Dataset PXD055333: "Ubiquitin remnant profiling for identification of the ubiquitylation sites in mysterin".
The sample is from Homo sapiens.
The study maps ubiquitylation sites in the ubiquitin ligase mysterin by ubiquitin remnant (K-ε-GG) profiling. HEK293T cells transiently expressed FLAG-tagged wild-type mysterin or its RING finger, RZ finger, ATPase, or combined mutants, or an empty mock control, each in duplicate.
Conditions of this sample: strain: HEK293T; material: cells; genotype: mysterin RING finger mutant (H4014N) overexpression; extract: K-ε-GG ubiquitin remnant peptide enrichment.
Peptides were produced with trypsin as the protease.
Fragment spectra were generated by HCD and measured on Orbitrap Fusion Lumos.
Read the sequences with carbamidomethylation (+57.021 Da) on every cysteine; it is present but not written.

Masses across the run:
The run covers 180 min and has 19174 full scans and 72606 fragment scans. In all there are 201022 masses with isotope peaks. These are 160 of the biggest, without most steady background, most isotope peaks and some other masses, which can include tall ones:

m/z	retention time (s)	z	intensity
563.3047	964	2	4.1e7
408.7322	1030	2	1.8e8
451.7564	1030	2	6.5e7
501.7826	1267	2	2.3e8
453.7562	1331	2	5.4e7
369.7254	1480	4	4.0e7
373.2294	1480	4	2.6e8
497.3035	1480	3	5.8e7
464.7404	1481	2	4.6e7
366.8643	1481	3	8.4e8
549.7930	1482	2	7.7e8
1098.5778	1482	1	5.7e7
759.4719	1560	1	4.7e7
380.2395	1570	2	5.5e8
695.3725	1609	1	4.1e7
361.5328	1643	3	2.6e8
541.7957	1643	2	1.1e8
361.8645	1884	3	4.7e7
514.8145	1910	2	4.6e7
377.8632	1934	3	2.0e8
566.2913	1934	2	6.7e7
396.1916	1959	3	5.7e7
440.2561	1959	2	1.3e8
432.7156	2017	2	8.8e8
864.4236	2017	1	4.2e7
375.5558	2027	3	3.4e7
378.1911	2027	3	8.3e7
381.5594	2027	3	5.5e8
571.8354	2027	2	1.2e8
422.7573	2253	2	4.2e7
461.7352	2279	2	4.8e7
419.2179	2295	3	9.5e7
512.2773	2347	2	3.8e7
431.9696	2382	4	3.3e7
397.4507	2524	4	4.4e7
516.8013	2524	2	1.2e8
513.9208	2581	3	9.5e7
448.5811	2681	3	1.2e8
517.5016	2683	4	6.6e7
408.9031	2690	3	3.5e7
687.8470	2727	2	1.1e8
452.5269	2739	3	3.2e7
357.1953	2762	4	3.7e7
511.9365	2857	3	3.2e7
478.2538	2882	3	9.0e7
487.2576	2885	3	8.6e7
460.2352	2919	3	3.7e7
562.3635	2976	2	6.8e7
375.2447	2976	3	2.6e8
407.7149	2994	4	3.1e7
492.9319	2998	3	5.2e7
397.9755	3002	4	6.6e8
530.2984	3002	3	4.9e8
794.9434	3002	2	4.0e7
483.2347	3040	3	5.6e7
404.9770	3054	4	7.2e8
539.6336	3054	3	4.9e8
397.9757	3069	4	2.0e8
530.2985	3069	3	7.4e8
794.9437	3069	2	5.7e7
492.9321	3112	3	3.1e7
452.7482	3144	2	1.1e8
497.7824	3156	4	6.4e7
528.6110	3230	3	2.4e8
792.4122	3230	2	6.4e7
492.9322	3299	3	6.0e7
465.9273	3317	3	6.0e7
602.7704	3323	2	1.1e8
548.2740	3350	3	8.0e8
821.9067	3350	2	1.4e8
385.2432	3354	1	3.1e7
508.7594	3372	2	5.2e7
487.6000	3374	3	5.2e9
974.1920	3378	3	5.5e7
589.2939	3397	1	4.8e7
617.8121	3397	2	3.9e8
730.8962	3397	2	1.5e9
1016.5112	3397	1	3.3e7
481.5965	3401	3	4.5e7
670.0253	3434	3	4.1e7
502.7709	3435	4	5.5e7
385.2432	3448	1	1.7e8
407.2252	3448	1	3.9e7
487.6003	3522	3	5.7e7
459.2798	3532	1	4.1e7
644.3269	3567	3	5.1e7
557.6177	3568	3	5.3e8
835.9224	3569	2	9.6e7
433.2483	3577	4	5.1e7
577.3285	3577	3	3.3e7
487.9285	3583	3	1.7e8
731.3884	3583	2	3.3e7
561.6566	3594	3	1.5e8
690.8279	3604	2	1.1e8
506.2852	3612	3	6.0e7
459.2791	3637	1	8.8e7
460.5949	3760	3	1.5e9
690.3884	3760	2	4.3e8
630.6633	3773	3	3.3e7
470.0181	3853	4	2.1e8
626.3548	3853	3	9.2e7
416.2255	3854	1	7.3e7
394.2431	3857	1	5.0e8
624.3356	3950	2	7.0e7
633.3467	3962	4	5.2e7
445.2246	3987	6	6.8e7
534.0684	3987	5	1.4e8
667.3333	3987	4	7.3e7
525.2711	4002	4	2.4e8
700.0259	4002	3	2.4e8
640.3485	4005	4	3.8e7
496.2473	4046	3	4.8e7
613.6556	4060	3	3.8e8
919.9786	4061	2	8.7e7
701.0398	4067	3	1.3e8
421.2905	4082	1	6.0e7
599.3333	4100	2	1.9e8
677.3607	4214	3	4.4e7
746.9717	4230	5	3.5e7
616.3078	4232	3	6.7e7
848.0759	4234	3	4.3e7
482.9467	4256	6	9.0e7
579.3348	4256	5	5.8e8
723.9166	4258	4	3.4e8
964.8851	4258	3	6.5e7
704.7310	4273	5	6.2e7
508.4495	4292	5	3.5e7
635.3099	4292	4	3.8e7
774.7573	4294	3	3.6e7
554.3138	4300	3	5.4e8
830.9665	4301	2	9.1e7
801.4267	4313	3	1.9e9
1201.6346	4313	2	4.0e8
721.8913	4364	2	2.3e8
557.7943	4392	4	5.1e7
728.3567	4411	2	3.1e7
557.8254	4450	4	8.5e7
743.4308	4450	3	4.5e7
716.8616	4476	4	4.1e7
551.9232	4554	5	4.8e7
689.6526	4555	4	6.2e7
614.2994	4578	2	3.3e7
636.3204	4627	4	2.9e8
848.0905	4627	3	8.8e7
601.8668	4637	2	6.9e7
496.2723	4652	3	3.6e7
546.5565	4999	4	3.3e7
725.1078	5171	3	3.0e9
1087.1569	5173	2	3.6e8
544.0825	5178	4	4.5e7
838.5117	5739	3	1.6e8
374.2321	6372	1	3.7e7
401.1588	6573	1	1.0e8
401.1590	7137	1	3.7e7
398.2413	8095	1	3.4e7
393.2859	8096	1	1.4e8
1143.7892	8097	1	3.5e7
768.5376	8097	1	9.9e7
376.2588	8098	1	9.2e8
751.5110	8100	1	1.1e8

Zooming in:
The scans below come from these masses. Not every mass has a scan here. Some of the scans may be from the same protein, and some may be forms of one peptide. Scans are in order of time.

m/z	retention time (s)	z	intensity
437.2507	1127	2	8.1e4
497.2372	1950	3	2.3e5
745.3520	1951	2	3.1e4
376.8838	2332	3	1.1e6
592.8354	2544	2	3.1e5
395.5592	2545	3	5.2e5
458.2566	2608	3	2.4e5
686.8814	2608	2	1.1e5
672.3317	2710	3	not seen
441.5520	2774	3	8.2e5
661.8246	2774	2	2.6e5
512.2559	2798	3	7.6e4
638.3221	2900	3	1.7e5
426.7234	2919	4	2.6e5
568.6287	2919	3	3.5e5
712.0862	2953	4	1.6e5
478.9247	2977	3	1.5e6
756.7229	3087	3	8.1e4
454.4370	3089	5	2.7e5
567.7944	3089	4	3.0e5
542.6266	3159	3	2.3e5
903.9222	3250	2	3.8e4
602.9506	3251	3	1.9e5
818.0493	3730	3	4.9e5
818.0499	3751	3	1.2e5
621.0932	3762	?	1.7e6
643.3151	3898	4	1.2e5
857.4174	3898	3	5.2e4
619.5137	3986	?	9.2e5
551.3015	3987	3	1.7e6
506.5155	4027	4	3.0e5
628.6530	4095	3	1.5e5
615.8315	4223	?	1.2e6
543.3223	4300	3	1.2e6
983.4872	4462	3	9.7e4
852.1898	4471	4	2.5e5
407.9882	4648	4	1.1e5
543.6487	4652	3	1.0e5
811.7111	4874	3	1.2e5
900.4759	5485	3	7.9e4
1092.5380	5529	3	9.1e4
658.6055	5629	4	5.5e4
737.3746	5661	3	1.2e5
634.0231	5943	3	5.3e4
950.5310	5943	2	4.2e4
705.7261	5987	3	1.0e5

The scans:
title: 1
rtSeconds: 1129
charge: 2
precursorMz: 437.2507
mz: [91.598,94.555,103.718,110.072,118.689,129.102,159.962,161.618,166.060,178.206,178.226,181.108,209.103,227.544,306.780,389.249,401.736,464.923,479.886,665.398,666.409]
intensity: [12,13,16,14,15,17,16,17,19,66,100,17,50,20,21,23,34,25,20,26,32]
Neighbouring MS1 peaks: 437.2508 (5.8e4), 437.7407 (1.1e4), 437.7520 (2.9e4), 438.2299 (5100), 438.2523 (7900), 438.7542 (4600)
Peak identities: 110.07 is Imm-H | 129.10 is y1-H2O | 181.11 is a2 | 209.10 is b2 | 401.74 is y6 2+ | 665.40 is y5
Leading candidate: AHKYNLK
Certainty: 80%

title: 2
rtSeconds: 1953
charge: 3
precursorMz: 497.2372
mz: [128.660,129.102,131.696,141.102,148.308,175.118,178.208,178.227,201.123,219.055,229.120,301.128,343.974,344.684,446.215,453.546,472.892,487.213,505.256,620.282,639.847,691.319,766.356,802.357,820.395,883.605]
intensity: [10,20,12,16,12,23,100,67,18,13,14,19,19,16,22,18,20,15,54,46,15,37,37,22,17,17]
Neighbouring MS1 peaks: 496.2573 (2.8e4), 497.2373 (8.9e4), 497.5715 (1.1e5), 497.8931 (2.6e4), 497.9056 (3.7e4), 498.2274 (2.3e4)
Peak identities: 175.12 is y1 | 301.13 is b2 | 505.26 is y4 | 620.28 is y5 | 691.32 is y6 | 802.36 is y7-NH3
Leading candidate: HYQK[GG]QADGLCR
Certainty: 99%

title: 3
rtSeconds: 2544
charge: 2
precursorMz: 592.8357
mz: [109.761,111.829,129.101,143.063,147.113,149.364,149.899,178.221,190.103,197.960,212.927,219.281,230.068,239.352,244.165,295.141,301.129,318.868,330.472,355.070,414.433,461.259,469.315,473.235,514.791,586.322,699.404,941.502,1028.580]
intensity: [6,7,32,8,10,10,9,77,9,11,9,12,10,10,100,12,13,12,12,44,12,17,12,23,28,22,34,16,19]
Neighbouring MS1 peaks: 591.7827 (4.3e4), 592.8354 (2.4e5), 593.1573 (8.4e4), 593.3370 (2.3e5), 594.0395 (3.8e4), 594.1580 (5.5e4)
Peak identities: 129.10 is a2 | 147.11 is y1 | 244.17 is y2 | 469.32 is int K[GG]II | 473.24 is y5 | 514.79 is y9 2+ | 586.32 is y6 | 699.40 is y7 | 941.50 is b9 | 1028.58 is y9
Leading candidate: GVSK[GG]IIGGDPK
Certainty: 99%

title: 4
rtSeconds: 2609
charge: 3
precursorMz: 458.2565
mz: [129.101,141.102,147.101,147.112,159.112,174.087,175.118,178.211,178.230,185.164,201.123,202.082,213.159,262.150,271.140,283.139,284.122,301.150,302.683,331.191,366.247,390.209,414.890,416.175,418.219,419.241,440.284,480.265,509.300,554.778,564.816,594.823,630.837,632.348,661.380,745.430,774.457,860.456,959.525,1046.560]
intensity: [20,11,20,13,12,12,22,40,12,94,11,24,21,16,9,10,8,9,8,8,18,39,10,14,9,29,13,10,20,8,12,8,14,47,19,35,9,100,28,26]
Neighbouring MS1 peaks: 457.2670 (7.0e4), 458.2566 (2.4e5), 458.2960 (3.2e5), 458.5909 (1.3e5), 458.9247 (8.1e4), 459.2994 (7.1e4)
Peak identities: 174.09 is int NS-CO | 175.12 is y1 | 185.16 is a2 | 202.08 is int NS | 213.16 is b2 | 262.15 is y2 | 283.14 is int NSV-H2O | 301.15 is int NSV | 390.21 is y3 | 416.18 is int NSVD | 480.27 is y7 2+ | 632.35 is y4 | 745.43 is y5 | 860.46 is y6 | 959.53 is y7 | 1046.56 is y8
Leading candidate: VINSVDIK[GG]QSR
Certainty: 99%

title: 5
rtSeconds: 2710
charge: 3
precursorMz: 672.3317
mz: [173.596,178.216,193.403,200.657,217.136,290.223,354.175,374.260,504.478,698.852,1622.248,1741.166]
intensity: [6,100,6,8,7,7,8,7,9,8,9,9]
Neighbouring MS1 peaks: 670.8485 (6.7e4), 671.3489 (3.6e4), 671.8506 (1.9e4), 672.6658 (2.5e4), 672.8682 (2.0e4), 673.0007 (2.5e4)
Peak identities: 354.18 is b2 | 698.85 is y11 2+
Leading candidate: [Gln->pyro-Glu]-QK[GG]QHTEHLRLDNDQR
Certainty: 60%

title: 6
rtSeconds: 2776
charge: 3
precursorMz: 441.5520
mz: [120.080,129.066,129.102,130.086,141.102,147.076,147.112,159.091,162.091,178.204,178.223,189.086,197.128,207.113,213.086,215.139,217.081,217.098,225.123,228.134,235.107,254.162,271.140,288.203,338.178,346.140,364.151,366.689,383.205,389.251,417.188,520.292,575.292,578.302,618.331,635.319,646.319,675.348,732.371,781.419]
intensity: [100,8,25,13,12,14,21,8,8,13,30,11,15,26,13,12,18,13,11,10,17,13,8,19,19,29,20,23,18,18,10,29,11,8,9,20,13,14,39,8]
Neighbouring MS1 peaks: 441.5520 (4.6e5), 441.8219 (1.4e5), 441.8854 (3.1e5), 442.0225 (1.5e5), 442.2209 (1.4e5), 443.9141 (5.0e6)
Peak identities: 120.08 is Imm-F | 129.10 is y1-H2O | 130.09 is y1-NH3 | 147.11 is y1 | 189.09 is int SE-CO | 207.11 is a2 | 213.09 is int PD | 217.08 is int SE | 217.10 is b2-H2O | 228.13 is int IN | 235.11 is b2 | 346.14 is b3-H2O | 364.15 is b3 | 366.69 is y5 2+ | 389.25 is y2 | 520.29 is y3 | 635.32 is y4 | 732.37 is y5
Leading candidate: FSEINPDMK[GG]K
Certainty: 99%

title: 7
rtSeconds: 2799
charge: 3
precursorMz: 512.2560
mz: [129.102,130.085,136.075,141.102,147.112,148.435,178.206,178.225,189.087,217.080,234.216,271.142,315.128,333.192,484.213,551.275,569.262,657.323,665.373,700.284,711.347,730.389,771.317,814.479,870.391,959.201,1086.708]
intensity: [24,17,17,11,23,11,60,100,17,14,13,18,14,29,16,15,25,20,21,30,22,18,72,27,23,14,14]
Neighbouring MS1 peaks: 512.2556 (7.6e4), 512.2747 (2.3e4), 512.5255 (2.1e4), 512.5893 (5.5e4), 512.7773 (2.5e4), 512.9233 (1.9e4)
Peak identities: 129.10 is y1-H2O | 130.09 is y1-NH3 | 147.11 is y1 | 333.19 is b5 2+ | 665.37 is b5 | 700.28 is y5 | 711.35 is y11 2+ | 771.32 is y6 | 870.39 is y7
Leading candidate: IK[GG]ATHVAFDCMK
Certainty: 90%

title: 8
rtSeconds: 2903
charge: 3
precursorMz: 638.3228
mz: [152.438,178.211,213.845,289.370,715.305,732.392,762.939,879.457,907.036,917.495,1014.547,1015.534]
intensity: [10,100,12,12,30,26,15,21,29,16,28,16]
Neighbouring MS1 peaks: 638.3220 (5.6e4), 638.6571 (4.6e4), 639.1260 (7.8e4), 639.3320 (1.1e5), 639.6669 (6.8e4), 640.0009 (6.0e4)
Peak identities: 715.31 is b6 | 879.46 is y15-H2O 2+ | 917.50 is y7 | 1014.55 is y8
Leading candidate: HGDEIYIAPSGVQK[GG]ER
Certainty: 60%

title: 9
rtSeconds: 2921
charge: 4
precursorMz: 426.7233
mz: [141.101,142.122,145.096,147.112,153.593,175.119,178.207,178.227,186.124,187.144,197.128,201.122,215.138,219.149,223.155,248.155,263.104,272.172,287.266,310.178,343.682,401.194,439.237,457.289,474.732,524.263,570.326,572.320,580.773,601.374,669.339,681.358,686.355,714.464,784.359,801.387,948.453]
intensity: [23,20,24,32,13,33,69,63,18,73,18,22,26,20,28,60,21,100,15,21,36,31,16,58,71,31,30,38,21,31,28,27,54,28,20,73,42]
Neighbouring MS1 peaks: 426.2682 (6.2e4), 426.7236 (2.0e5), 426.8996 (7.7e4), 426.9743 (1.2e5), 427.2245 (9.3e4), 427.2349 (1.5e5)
Peak identities: 175.12 is y1 | 186.12 is int GK | 187.14 is a2 | 197.13 is b2-H2O | 215.14 is b2 | 263.10 is int FD | 272.17 is y2 | 343.68 is y6 2+ | 401.19 is y7 2+ | 457.29 is y4 | 474.73 is y8 2+ | 524.26 is y9 2+ | 572.32 is y5 | 669.34 is y6-NH3 | 686.36 is y6 | 784.36 is y7-NH3 | 801.39 is y7 | 948.45 is y8
Leading candidate: LTAK[GG]EVFDNDGKPR
Certainty: 99%

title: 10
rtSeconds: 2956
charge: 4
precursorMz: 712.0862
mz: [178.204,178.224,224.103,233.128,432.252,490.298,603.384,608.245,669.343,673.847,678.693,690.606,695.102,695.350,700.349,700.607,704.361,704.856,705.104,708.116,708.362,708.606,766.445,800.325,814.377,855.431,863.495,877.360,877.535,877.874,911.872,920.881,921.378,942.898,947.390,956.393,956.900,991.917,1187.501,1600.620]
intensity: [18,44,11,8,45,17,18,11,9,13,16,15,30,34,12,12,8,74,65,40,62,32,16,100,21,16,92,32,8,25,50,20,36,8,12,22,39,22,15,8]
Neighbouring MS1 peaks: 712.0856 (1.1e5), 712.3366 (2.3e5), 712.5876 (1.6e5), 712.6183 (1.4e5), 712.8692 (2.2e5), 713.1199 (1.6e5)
Peak identities: 432.25 is y6 2+ | 490.30 is y3 | 603.38 is y4 | 708.36 is y13-NH3 2+ | 766.45 is y5 | 800.33 is b13 2+ | 863.50 is y6 | 877.36 is b15 2+ | 911.87 is b16-H2O 2+ | 920.88 is b16 2+ | 921.38 is b7 | 947.39 is b17-H2O 2+ | 956.39 is b17 2+ | 956.90 is b17 2+ M+1 | 991.92 is b18 2+ | 1187.50 is b9
Leading candidate: YCRPESQEHPEADPGSAAPYLK[GG]TK
Certainty: 70%
Also possible: YCRPESQEHPEADPGSAAPYLKTK[GG] - 15%
Too few site-determining ions to place the modification firmly.

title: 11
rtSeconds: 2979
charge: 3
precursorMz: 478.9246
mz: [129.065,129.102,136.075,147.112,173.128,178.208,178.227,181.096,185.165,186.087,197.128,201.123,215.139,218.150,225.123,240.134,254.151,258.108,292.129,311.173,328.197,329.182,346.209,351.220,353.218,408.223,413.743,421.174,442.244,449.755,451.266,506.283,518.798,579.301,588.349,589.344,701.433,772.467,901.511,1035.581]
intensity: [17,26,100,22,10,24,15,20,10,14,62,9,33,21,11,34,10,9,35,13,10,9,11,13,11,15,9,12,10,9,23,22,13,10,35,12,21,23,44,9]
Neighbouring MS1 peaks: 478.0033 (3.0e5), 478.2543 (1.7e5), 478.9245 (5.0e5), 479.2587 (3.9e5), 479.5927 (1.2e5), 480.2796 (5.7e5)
Peak identities: 129.10 is y1-H2O | 136.08 is Imm-Y | 147.11 is y1 | 201.12 is y2-NH3 | 215.14 is a2 | 218.15 is y2 | 225.12 is b2-H2O | 258.11 is int QE | 292.13 is int YQ | 328.20 is y3-H2O | 329.18 is y3-NH3 | 346.21 is y3 | 351.22 is y5 2+ | 421.17 is int YQE | 442.24 is int K[GG]QA | 451.27 is y7 2+ | 506.28 is y8-H2O 2+ | 588.35 is y4 | 701.43 is y5 | 772.47 is y6 | 901.51 is y7
Leading candidate: EIYQEALK[GG]QAK
Certainty: 99%

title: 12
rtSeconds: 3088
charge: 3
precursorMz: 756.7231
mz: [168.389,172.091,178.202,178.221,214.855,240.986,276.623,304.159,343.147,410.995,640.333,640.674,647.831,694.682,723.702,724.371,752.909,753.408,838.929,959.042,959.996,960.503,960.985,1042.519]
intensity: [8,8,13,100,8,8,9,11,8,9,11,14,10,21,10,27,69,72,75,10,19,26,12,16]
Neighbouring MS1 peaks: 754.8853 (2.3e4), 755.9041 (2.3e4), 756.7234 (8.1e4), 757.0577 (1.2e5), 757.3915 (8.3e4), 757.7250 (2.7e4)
Peak identities: 304.16 is y2 | 640.33 is y15 3+ | 647.83 is y10 2+ | 723.70 is y17 3+ | 752.91 is y12 2+ | 753.41 is y12 2+ M+1 | 838.93 is y14 2+ | 960.00 is y15 2+ | 960.50 is y15 2+ M+1
Leading candidate: VSYK[GG]GDPIVQHRPMLEER
Certainty: 90%

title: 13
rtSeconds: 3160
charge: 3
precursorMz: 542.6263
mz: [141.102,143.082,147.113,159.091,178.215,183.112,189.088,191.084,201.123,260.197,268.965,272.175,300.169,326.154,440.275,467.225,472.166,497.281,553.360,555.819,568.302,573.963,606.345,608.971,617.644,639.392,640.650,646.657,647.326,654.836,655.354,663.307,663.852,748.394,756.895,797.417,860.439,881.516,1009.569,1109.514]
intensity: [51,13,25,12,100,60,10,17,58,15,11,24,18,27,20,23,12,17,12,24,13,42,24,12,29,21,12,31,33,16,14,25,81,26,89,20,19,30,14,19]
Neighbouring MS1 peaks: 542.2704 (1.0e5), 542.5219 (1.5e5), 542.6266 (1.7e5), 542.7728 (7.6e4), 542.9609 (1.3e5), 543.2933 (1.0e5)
Peak identities: 147.11 is y1 | 159.09 is Imm-W | 260.20 is y2 | 272.18 is a2 | 300.17 is b2 | 555.82 is y8 2+ | 606.35 is y9 2+ | 639.39 is y5 | 654.84 is y10-H2O 2+ | 663.85 is y10 2+ | 748.39 is y11-NH3 2+ | 756.90 is y11 2+ | 881.52 is y6 | 1009.57 is y7
Leading candidate: IWDTTQK[GG]EHLLK
Certainty: 98%

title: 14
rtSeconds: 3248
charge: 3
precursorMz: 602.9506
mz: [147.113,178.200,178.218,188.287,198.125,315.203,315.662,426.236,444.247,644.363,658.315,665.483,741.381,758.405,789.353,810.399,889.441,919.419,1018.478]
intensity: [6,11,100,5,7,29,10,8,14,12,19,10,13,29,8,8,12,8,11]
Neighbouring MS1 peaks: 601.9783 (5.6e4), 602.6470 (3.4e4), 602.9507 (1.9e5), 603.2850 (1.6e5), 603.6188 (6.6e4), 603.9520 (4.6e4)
Peak identities: 147.11 is y1 | 315.20 is y3 | 426.24 is y4-H2O | 444.25 is y4 | 644.36 is y6 | 658.32 is b6 | 741.38 is y7-NH3 | 758.41 is y7 | 789.35 is b7 | 889.44 is y8 | 1018.48 is y9
Leading candidate: SGK[GG]DGVMEMNSIEPAK
Certainty: 99%

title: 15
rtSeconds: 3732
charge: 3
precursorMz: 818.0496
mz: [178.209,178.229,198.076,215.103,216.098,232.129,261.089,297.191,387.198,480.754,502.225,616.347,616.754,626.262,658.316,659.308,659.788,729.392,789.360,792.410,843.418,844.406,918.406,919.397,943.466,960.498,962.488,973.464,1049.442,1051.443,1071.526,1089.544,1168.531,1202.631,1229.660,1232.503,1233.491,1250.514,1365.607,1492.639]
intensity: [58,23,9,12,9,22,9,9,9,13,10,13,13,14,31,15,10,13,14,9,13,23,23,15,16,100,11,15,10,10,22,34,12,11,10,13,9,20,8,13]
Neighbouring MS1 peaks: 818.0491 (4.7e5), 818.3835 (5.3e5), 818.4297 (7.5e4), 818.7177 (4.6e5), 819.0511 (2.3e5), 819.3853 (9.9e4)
Relative to scan 14, the neutral mass is about 645.30 Da heavier. Recurring here: that scan's b6 and b7. Moved by the same mass: that scan's y1 to 792.41 (y7 here), y3 to 960.50 (y9 here), y4 to 1089.54 (y10 here).
Peak identities: 215.10 is y2-NH3 | 216.10 is int TN | 232.13 is y2 | 261.09 is int ME | 297.19 is int PAK | 387.20 is b3 | 480.75 is y9 2+ | 502.23 is b4 | 616.75 is b11-H2O 2+ | 658.32 is b6 | 789.36 is b7 | 792.41 is y7 | 918.41 is b8 | 943.47 is y9-NH3 | 960.50 is y9 | 1049.44 is b9 | 1071.53 is y10-H2O | 1089.54 is y10 | 1202.63 is y11 | 1232.50 is b11-H2O | 1233.49 is b11-NH3 | 1250.51 is b11 | 1492.64 is b13
Leading candidate: SGK[GG]DGVMEMNSIEPAKETTTNV
Certainty: 99%

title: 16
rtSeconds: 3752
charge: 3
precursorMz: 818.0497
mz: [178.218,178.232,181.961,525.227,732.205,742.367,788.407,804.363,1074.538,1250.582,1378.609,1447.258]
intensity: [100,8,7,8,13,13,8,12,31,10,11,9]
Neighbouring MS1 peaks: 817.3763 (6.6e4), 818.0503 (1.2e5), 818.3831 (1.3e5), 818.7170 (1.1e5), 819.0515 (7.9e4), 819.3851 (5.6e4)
Peak identities: 525.23 is b10 2+ | 804.36 is b8 | 1074.54 is y9 | 1378.61 is b13
Leading candidate: SGKDGVMEMNSIEPAK[GG]ETTTNV
Certainty: 60%

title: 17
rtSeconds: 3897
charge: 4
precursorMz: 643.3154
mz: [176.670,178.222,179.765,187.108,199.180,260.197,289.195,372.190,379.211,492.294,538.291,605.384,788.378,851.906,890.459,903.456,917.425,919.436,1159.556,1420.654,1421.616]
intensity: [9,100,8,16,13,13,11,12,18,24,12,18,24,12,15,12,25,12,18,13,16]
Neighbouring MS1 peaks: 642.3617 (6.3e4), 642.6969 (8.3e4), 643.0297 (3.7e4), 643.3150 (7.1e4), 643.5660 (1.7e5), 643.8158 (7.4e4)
Peak identities: 260.20 is y2 | 372.19 is int K[GG]E | 379.21 is b3 | 492.29 is b4 | 538.29 is y4 | 605.38 is b5 | 788.38 is y6 | 917.43 is y7 | 1159.56 is y8 | 1420.65 is y10
Leading candidate: IQHILCTGNLCTK[GG]ESYDYLK
Certainty: 90%

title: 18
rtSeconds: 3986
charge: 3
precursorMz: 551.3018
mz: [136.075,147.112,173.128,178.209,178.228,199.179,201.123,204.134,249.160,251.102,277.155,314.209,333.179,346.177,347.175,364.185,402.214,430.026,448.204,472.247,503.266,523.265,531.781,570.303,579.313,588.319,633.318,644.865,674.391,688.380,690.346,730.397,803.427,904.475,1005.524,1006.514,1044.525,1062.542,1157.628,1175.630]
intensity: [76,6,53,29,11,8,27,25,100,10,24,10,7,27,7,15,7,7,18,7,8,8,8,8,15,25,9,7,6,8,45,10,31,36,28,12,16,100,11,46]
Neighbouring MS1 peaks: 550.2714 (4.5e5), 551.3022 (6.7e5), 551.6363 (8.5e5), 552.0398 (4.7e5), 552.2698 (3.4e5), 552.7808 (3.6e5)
Peak identities: 136.08 is Imm-Y | 147.11 is y1 | 173.13 is int SI-CO | 201.12 is int SI | 204.13 is y2 | 249.16 is a2 | 251.10 is int YS | 277.16 is b2 | 314.21 is int SIL | 333.18 is y3 | 346.18 is b3-H2O | 364.19 is b3 | 402.21 is y6 2+ | 448.20 is y4 | 503.27 is y8 2+ | 523.27 is y9-NH3 2+ | 531.78 is y9 2+ | 579.31 is y10-H2O 2+ | 588.32 is y10 2+ | 644.87 is y11 2+ | 688.38 is y12 2+ | 690.35 is y5 | 803.43 is y6 | 904.48 is y7 | 1005.52 is y8 | 1044.53 is y9-H2O | 1062.54 is y9 | 1157.63 is y10-H2O | 1175.63 is y10
Leading candidate: LYSILGTTLK[GG]DEGK
Certainty: 99%

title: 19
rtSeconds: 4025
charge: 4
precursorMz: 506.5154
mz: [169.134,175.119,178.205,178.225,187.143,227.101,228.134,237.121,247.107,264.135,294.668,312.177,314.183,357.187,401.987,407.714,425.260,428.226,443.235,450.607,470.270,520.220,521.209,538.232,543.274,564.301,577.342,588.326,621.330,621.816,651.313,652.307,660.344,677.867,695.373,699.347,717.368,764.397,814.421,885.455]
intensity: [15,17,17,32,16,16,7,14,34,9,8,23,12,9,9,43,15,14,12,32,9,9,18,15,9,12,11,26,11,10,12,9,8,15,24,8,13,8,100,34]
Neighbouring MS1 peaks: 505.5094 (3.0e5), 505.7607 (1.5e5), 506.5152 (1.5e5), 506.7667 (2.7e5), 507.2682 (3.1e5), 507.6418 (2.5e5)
Peak identities: 175.12 is y1 | 227.10 is int PE | 228.13 is int LN | 264.14 is a2 | 294.67 is y4 2+ | 312.18 is y2 | 314.18 is int K[GG]A | 357.19 is int NK[GG] | 407.71 is y6 2+ | 425.26 is y3 | 428.23 is int NK[GG]A | 443.24 is y7 2+ | 470.27 is int LNK[GG] | 538.23 is b4-H2O | 564.30 is y8 2+ | 588.33 is y4 | 621.33 is y9 2+ | 651.31 is b5-H2O | 652.31 is b5-NH3 | 677.87 is y10 2+ | 699.35 is y5-H2O | 717.37 is y5 | 764.40 is b6-H2O | 814.42 is y6 | 885.46 is y7
Leading candidate: QYYTLLNK[GG]APEYLHR
Certainty: 99%

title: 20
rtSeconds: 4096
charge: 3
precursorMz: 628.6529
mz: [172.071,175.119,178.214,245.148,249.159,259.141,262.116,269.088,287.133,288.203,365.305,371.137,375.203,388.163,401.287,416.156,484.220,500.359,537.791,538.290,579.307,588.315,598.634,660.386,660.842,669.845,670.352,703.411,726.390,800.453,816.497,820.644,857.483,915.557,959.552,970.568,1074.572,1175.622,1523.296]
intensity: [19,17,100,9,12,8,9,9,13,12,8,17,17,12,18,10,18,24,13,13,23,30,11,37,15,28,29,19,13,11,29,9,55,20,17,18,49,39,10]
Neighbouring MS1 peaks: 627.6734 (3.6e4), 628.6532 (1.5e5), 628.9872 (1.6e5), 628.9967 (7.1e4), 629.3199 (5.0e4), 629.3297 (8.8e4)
Peak identities: 172.07 is b2 | 175.12 is y1 | 269.09 is b3-NH3 | 288.20 is y2 | 375.20 is int NFL | 401.29 is y3 | 416.16 is b4-NH3 | 500.36 is y4 | 537.79 is y8 2+ | 538.29 is y8 2+ M+1 | 579.31 is y9-H2O 2+ | 588.32 is y9 2+ | 660.39 is y5 | 660.84 is y10-H2O 2+ | 669.85 is y10 2+ | 670.35 is y10 2+ M+1 | 726.39 is y11 2+ | 959.55 is y7 | 1074.57 is y8 | 1175.62 is y9
Leading candidate: GNNFLYTN[Deamidated]GK[GG]CVILR
Certainty: 90%

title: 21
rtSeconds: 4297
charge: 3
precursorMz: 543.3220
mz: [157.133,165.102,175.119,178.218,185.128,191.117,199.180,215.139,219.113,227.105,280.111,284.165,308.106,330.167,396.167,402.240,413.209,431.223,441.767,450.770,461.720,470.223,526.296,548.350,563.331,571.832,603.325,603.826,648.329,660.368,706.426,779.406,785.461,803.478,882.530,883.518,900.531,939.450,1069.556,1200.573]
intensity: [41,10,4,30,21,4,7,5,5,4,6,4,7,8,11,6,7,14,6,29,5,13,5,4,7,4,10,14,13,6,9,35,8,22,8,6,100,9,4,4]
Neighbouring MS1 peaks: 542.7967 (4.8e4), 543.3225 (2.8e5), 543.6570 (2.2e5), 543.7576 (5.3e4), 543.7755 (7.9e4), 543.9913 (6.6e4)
Peak identities: 157.13 is a2 | 175.12 is y1 | 185.13 is b2 | 402.24 is y7 2+ | 431.22 is int STK[GG] | 441.77 is y8-H2O 2+ | 450.77 is y8 2+ | 548.35 is y4 | 563.33 is y9-NH3 2+ | 571.83 is y9 2+ | 706.43 is y6 | 785.46 is y7-H2O | 803.48 is y7 | 882.53 is y8-H2O | 900.53 is y8
Leading candidate: AILSTK[GG]PPGTFLLR
Certainty: 99%

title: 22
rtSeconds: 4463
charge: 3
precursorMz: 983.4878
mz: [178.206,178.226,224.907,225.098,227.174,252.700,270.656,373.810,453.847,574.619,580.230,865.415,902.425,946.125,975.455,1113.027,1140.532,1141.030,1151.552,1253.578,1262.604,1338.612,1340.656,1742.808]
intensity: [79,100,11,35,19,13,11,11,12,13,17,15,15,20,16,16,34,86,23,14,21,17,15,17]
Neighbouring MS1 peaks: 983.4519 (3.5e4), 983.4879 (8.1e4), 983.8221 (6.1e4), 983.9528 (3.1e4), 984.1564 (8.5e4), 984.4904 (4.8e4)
Peak identities: 227.17 is b2 | 580.23 is y5 | 1140.53 is y22 2+ | 1141.03 is y22 2+ M+1 | 1253.58 is y12
Leading candidate: LLEAK[GG]GPVTDVAYSHDGAFLAVCDASK
Certainty: 60%

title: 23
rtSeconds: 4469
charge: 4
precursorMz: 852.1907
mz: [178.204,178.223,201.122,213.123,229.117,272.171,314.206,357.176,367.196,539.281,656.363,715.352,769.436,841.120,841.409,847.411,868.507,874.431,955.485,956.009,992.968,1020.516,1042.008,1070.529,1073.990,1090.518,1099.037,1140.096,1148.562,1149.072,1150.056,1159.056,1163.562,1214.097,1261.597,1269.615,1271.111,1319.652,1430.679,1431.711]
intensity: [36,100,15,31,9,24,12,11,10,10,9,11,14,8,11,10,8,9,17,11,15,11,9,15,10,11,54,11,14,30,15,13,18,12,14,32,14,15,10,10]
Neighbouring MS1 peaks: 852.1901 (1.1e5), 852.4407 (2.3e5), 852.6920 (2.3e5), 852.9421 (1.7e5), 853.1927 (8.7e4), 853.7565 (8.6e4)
Peak identities: 201.12 is a2 | 213.12 is y2 | 229.12 is b2 | 314.21 is int SLL | 357.18 is b4 | 367.20 is y4 | 656.36 is b7 | 769.44 is b8 | 868.51 is b9 | 955.49 is y19 2+ | 1070.53 is y21 2+ | 1090.52 is y22-NH3 2+ | 1099.04 is y22 2+ | 1148.56 is y23 2+ | 1149.07 is y23 2+ M+1 | 1269.62 is y26 2+
Leading candidate: VEGAVSLLVGGQVGTETLVTHGK[GG]GGPAHSEGPGPP
Certainty: 90%

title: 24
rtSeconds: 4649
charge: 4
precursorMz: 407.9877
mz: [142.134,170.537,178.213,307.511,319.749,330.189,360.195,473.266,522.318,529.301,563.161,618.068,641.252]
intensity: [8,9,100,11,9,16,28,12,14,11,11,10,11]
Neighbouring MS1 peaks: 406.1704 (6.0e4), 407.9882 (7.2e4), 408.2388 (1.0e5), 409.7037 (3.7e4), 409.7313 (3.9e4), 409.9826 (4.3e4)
Peak identities: 330.19 is y5 2+ | 360.20 is b3 | 522.32 is y4 | 529.30 is y9 2+
Leading candidate: M[Oxidation]LVLVLGDLHIPHR
Certainty: 90%

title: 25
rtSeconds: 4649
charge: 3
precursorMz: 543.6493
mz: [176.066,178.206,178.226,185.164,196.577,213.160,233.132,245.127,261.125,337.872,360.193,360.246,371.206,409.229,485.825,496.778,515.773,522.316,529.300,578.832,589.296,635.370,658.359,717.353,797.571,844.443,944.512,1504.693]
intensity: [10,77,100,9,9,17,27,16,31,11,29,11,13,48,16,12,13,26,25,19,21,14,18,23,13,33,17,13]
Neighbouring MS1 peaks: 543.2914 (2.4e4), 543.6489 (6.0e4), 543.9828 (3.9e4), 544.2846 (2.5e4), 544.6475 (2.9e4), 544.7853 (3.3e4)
The same neutral mass as scan 24, in a different charge state and at about the same time. Recurring here: that scan's b3, y4 and y9 2+.
Peak identities: 233.13 is a2 | 261.13 is b2 | 360.19 is b3 | 409.23 is y3 | 522.32 is y4 | 529.30 is y9 2+ | 578.83 is y10 2+ | 635.37 is y11 2+ | 944.51 is y8
Leading candidate: M[Oxidation]LVLVLGDLHIPHR
Certainty: 99%

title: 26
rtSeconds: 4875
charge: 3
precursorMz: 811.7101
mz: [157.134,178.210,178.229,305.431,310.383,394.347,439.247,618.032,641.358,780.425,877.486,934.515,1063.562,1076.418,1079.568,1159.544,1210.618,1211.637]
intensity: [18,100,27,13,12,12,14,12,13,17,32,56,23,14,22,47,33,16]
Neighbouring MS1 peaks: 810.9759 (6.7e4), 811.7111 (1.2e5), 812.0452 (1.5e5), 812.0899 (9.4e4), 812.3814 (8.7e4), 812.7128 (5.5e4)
Peak identities: 157.13 is a2 | 439.25 is y6 2+ | 780.43 is y5 | 877.49 is y6 | 934.52 is y7 | 1063.56 is y8 | 1076.42 is b11 | 1210.62 is y9
Leading candidate: LATGSDDNCAAFFEGPPFK[GG]FK
Certainty: 80%
Also possible: LATGSDDNCAAFFEGPPFKFK[GG] - 5%
Too few site-determining ions to place the modification firmly.

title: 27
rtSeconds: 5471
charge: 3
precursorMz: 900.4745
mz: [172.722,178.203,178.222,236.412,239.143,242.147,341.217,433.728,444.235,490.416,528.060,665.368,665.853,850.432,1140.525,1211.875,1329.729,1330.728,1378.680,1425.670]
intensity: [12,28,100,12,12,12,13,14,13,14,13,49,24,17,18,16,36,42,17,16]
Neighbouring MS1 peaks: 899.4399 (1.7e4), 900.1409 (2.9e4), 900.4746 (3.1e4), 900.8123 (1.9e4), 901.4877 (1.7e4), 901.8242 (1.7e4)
Peak identities: 242.15 is b2 | 1329.73 is b11 | 1330.73 is b11 M+1
Leading candidate: LQLQYTLQELVSKNSAM[Oxidation]K[GG]EAFK
Certainty: 30%
Also possible: LQLQYTLQELVSK[GG]NSAM[Oxidation]KEAFK - 25%
Too few site-determining ions to place the modification firmly.

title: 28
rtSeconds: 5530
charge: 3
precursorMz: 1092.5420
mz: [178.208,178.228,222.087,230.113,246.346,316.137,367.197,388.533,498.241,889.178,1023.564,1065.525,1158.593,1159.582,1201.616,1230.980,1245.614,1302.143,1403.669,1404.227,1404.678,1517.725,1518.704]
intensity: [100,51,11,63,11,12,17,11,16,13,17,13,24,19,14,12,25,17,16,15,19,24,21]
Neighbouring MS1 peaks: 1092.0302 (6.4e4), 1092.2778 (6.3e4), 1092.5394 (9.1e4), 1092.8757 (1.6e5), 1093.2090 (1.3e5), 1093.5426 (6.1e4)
Peak identities: 230.11 is b2 | 367.20 is y3 | 498.24 is y4 | 1158.59 is y10 | 1245.61 is y20 2+ | 1403.67 is y12 | 1404.68 is y12 M+1 | 1517.73 is y13
Leading candidate: TQIQSVEPYTK[GG]QQLNNMSFAEIIMGYK
Certainty: 90%

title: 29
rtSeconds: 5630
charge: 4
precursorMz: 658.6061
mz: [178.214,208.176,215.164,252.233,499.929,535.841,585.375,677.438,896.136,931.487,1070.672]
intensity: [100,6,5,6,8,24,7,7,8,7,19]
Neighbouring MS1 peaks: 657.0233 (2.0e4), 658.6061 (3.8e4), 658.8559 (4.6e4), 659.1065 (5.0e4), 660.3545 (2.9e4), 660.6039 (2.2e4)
Peak identities: 535.84 is y9 2+ | 585.38 is y10 2+ | 677.44 is y12 2+ | 1070.67 is y9
Leading candidate: DCIK[GG]DCTSALALVPFSIKPLLR
Certainty: 60%

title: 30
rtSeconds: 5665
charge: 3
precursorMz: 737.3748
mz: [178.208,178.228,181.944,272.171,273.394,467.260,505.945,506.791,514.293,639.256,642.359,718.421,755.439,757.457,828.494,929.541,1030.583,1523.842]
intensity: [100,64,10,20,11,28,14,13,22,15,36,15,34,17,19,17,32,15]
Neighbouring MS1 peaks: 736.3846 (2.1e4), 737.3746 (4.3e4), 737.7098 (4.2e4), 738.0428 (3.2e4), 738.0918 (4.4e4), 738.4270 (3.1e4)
Peak identities: 272.17 is y2 | 514.29 is y4 | 642.36 is y5 | 755.44 is y6
Leading candidate: DYK[GG]SSFADISNLLQIEPR
Certainty: 60%

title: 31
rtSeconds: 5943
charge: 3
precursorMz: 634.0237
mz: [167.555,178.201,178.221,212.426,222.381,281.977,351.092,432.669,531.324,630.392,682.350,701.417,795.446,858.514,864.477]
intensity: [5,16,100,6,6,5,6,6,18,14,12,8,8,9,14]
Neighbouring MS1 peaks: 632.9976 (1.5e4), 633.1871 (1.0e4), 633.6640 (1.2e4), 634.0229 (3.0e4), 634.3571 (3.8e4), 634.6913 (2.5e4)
Peak identities: 682.35 is b5 | 701.42 is y6 | 795.45 is b6 | 864.48 is y7
Leading candidate: [Gln->pyro-Glu]-QSK[GG]QLLQLYLQALEK
Certainty: 90%

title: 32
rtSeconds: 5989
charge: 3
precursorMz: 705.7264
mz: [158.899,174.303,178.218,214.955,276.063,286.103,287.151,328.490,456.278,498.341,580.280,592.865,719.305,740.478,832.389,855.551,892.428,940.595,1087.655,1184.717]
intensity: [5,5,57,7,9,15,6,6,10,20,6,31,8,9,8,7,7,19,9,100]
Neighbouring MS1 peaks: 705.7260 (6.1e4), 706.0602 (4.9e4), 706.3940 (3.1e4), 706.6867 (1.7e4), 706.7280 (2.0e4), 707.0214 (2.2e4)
Peak identities: 276.06 is b2 | 498.34 is y4 | 592.87 is y9 2+ | 719.31 is b7 | 740.48 is y5 | 832.39 is b8 | 940.60 is y7 | 1087.66 is y8 | 1184.72 is y9
Leading candidate: DCTSALALVPFSIK[GG]PLLR
Certainty: 90%

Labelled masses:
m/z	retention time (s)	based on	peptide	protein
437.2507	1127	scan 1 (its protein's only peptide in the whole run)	AHKYNLK (uncertain)	MANEA, if the peptide is right (rests on one peptide)
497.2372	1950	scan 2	HYQK[GG]QADGLCR	LYN
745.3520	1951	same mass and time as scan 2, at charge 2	HYQK[GG]QADGLCR	LYN
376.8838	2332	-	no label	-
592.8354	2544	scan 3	GVSK[GG]IIGGDPK	WDR1
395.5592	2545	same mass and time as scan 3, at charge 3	GVSK[GG]IIGGDPK	WDR1
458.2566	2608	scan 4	VINSVDIK[GG]QSR	WDR1
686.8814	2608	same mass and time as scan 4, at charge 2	VINSVDIK[GG]QSR	WDR1
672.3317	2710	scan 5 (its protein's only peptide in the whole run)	[Gln->pyro-Glu]-QK[GG]QHTEHLRLDNDQR (uncertain)	DENND5A, if the peptide is right (rests on one peptide)
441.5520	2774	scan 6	FSEINPDMK[GG]K	ADGRE5
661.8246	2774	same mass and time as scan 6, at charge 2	FSEINPDMK[GG]K	ADGRE5
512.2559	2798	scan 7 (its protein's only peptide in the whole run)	IK[GG]ATHVAFDCMK	AGPAT5 (rests on one peptide)
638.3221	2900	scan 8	HGDEIYIAPSGVQK[GG]ER (uncertain)	APIP, if the peptide is right
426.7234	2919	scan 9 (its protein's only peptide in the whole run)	LTAK[GG]EVFDNDGKPR	PPP3CA (or a close relative) (rests on one peptide)
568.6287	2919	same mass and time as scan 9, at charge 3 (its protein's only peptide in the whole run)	LTAK[GG]EVFDNDGKPR	PPP3CA (or a close relative) (rests on one peptide)
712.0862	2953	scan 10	YCRPESQEHPEADPGSAAPYLK[GG]TK (site uncertain)	STAT3
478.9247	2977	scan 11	EIYQEALK[GG]QAK	TTC19
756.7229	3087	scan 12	VSYK[GG]GDPIVQHRPMLEER	STAT3
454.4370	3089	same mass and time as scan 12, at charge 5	VSYK[GG]GDPIVQHRPMLEER	STAT3
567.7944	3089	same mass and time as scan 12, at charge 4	VSYK[GG]GDPIVQHRPMLEER	STAT3
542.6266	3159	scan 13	IWDTTQK[GG]EHLLK	WDR1
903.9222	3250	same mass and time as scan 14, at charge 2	SGK[GG]DGVMEMNSIEPAK	SLC2A3
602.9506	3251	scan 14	SGK[GG]DGVMEMNSIEPAK	SLC2A3
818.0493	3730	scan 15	SGK[GG]DGVMEMNSIEPAKETTTNV	SLC2A3
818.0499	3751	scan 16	SGKDGVMEMNSIEPAK[GG]ETTTNV (uncertain)	SLC2A3, if the peptide is right
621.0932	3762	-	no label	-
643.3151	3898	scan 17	IQHILCTGNLCTK[GG]ESYDYLK	VPS29
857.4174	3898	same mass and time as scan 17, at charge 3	IQHILCTGNLCTK[GG]ESYDYLK	VPS29
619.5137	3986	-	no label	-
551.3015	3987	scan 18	LYSILGTTLK[GG]DEGK	WDR1
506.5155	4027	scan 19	QYYTLLNK[GG]APEYLHR	G3BP2
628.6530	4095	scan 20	GNNFLYTN[Deamidated]GK[GG]CVILR	WDR1
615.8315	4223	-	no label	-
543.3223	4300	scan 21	AILSTK[GG]PPGTFLLR	STAT3
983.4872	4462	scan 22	LLEAK[GG]GPVTDVAYSHDGAFLAVCDASK (uncertain)	WDR1, if the peptide is right
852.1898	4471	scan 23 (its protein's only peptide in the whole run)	VEGAVSLLVGGQVGTETLVTHGK[GG]GGPAHSEGPGPP	RHBDD3 (rests on one peptide)
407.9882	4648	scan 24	M[Oxidation]LVLVLGDLHIPHR	VPS29
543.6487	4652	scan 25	M[Oxidation]LVLVLGDLHIPHR	VPS29
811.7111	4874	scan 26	LATGSDDNCAAFFEGPPFK[GG]FK (site uncertain)	WDR1
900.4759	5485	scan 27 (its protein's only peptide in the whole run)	LQLQYTLQELVSKNSAM[Oxidation]K[GG]EAFK (only a guess)	SYNE2, if the peptide is right (rests on one peptide)
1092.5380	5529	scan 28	TQIQSVEPYTK[GG]QQLNNMSFAEIIMGYK	STAT3
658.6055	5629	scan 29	DCIK[GG]DCTSALALVPFSIKPLLR (uncertain)	TOMM34, if the peptide is right
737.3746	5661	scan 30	DYK[GG]SSFADISNLLQIEPR (uncertain)	TOMM34, if the peptide is right
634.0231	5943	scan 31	[Gln->pyro-Glu]-QSK[GG]QLLQLYLQALEK	DFFA
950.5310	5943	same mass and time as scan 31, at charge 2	[Gln->pyro-Glu]-QSK[GG]QLLQLYLQALEK	DFFA
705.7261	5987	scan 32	DCTSALALVPFSIK[GG]PLLR	TOMM34

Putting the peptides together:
- Scans 3, 4, 13, 18, 20 and 26: 6 peptides of WD repeat-containing protein 1 (WDR1, O75083). These scans cover residues 18-43, 84-95, 148-158, 162-182 and 471-484 of its 606 residues. Scan 22 may belong here too.
- Scans 10, 12, 21 and 28: 4 peptides of Signal transducer and activator of transcription 3 (STAT3, P40763). These scans cover residues 291-308, 596-609, 632-658 and 686-709 of its 770 residues.
- Scans 14 and 15: 2 peptides of Solute carrier family 2, facilitated glucose transporter member 3 (SLC2A3, P11169). These scans cover residues 475-496 of its 496 residues. Scan 16 may belong here too.
- Scans 17, 24 and 25: 2 peptides of Vacuolar protein sorting-associated protein 29 (VPS29, Q9UBQ0). These scans cover residues 1-14 and 31-50 of its 182 residues.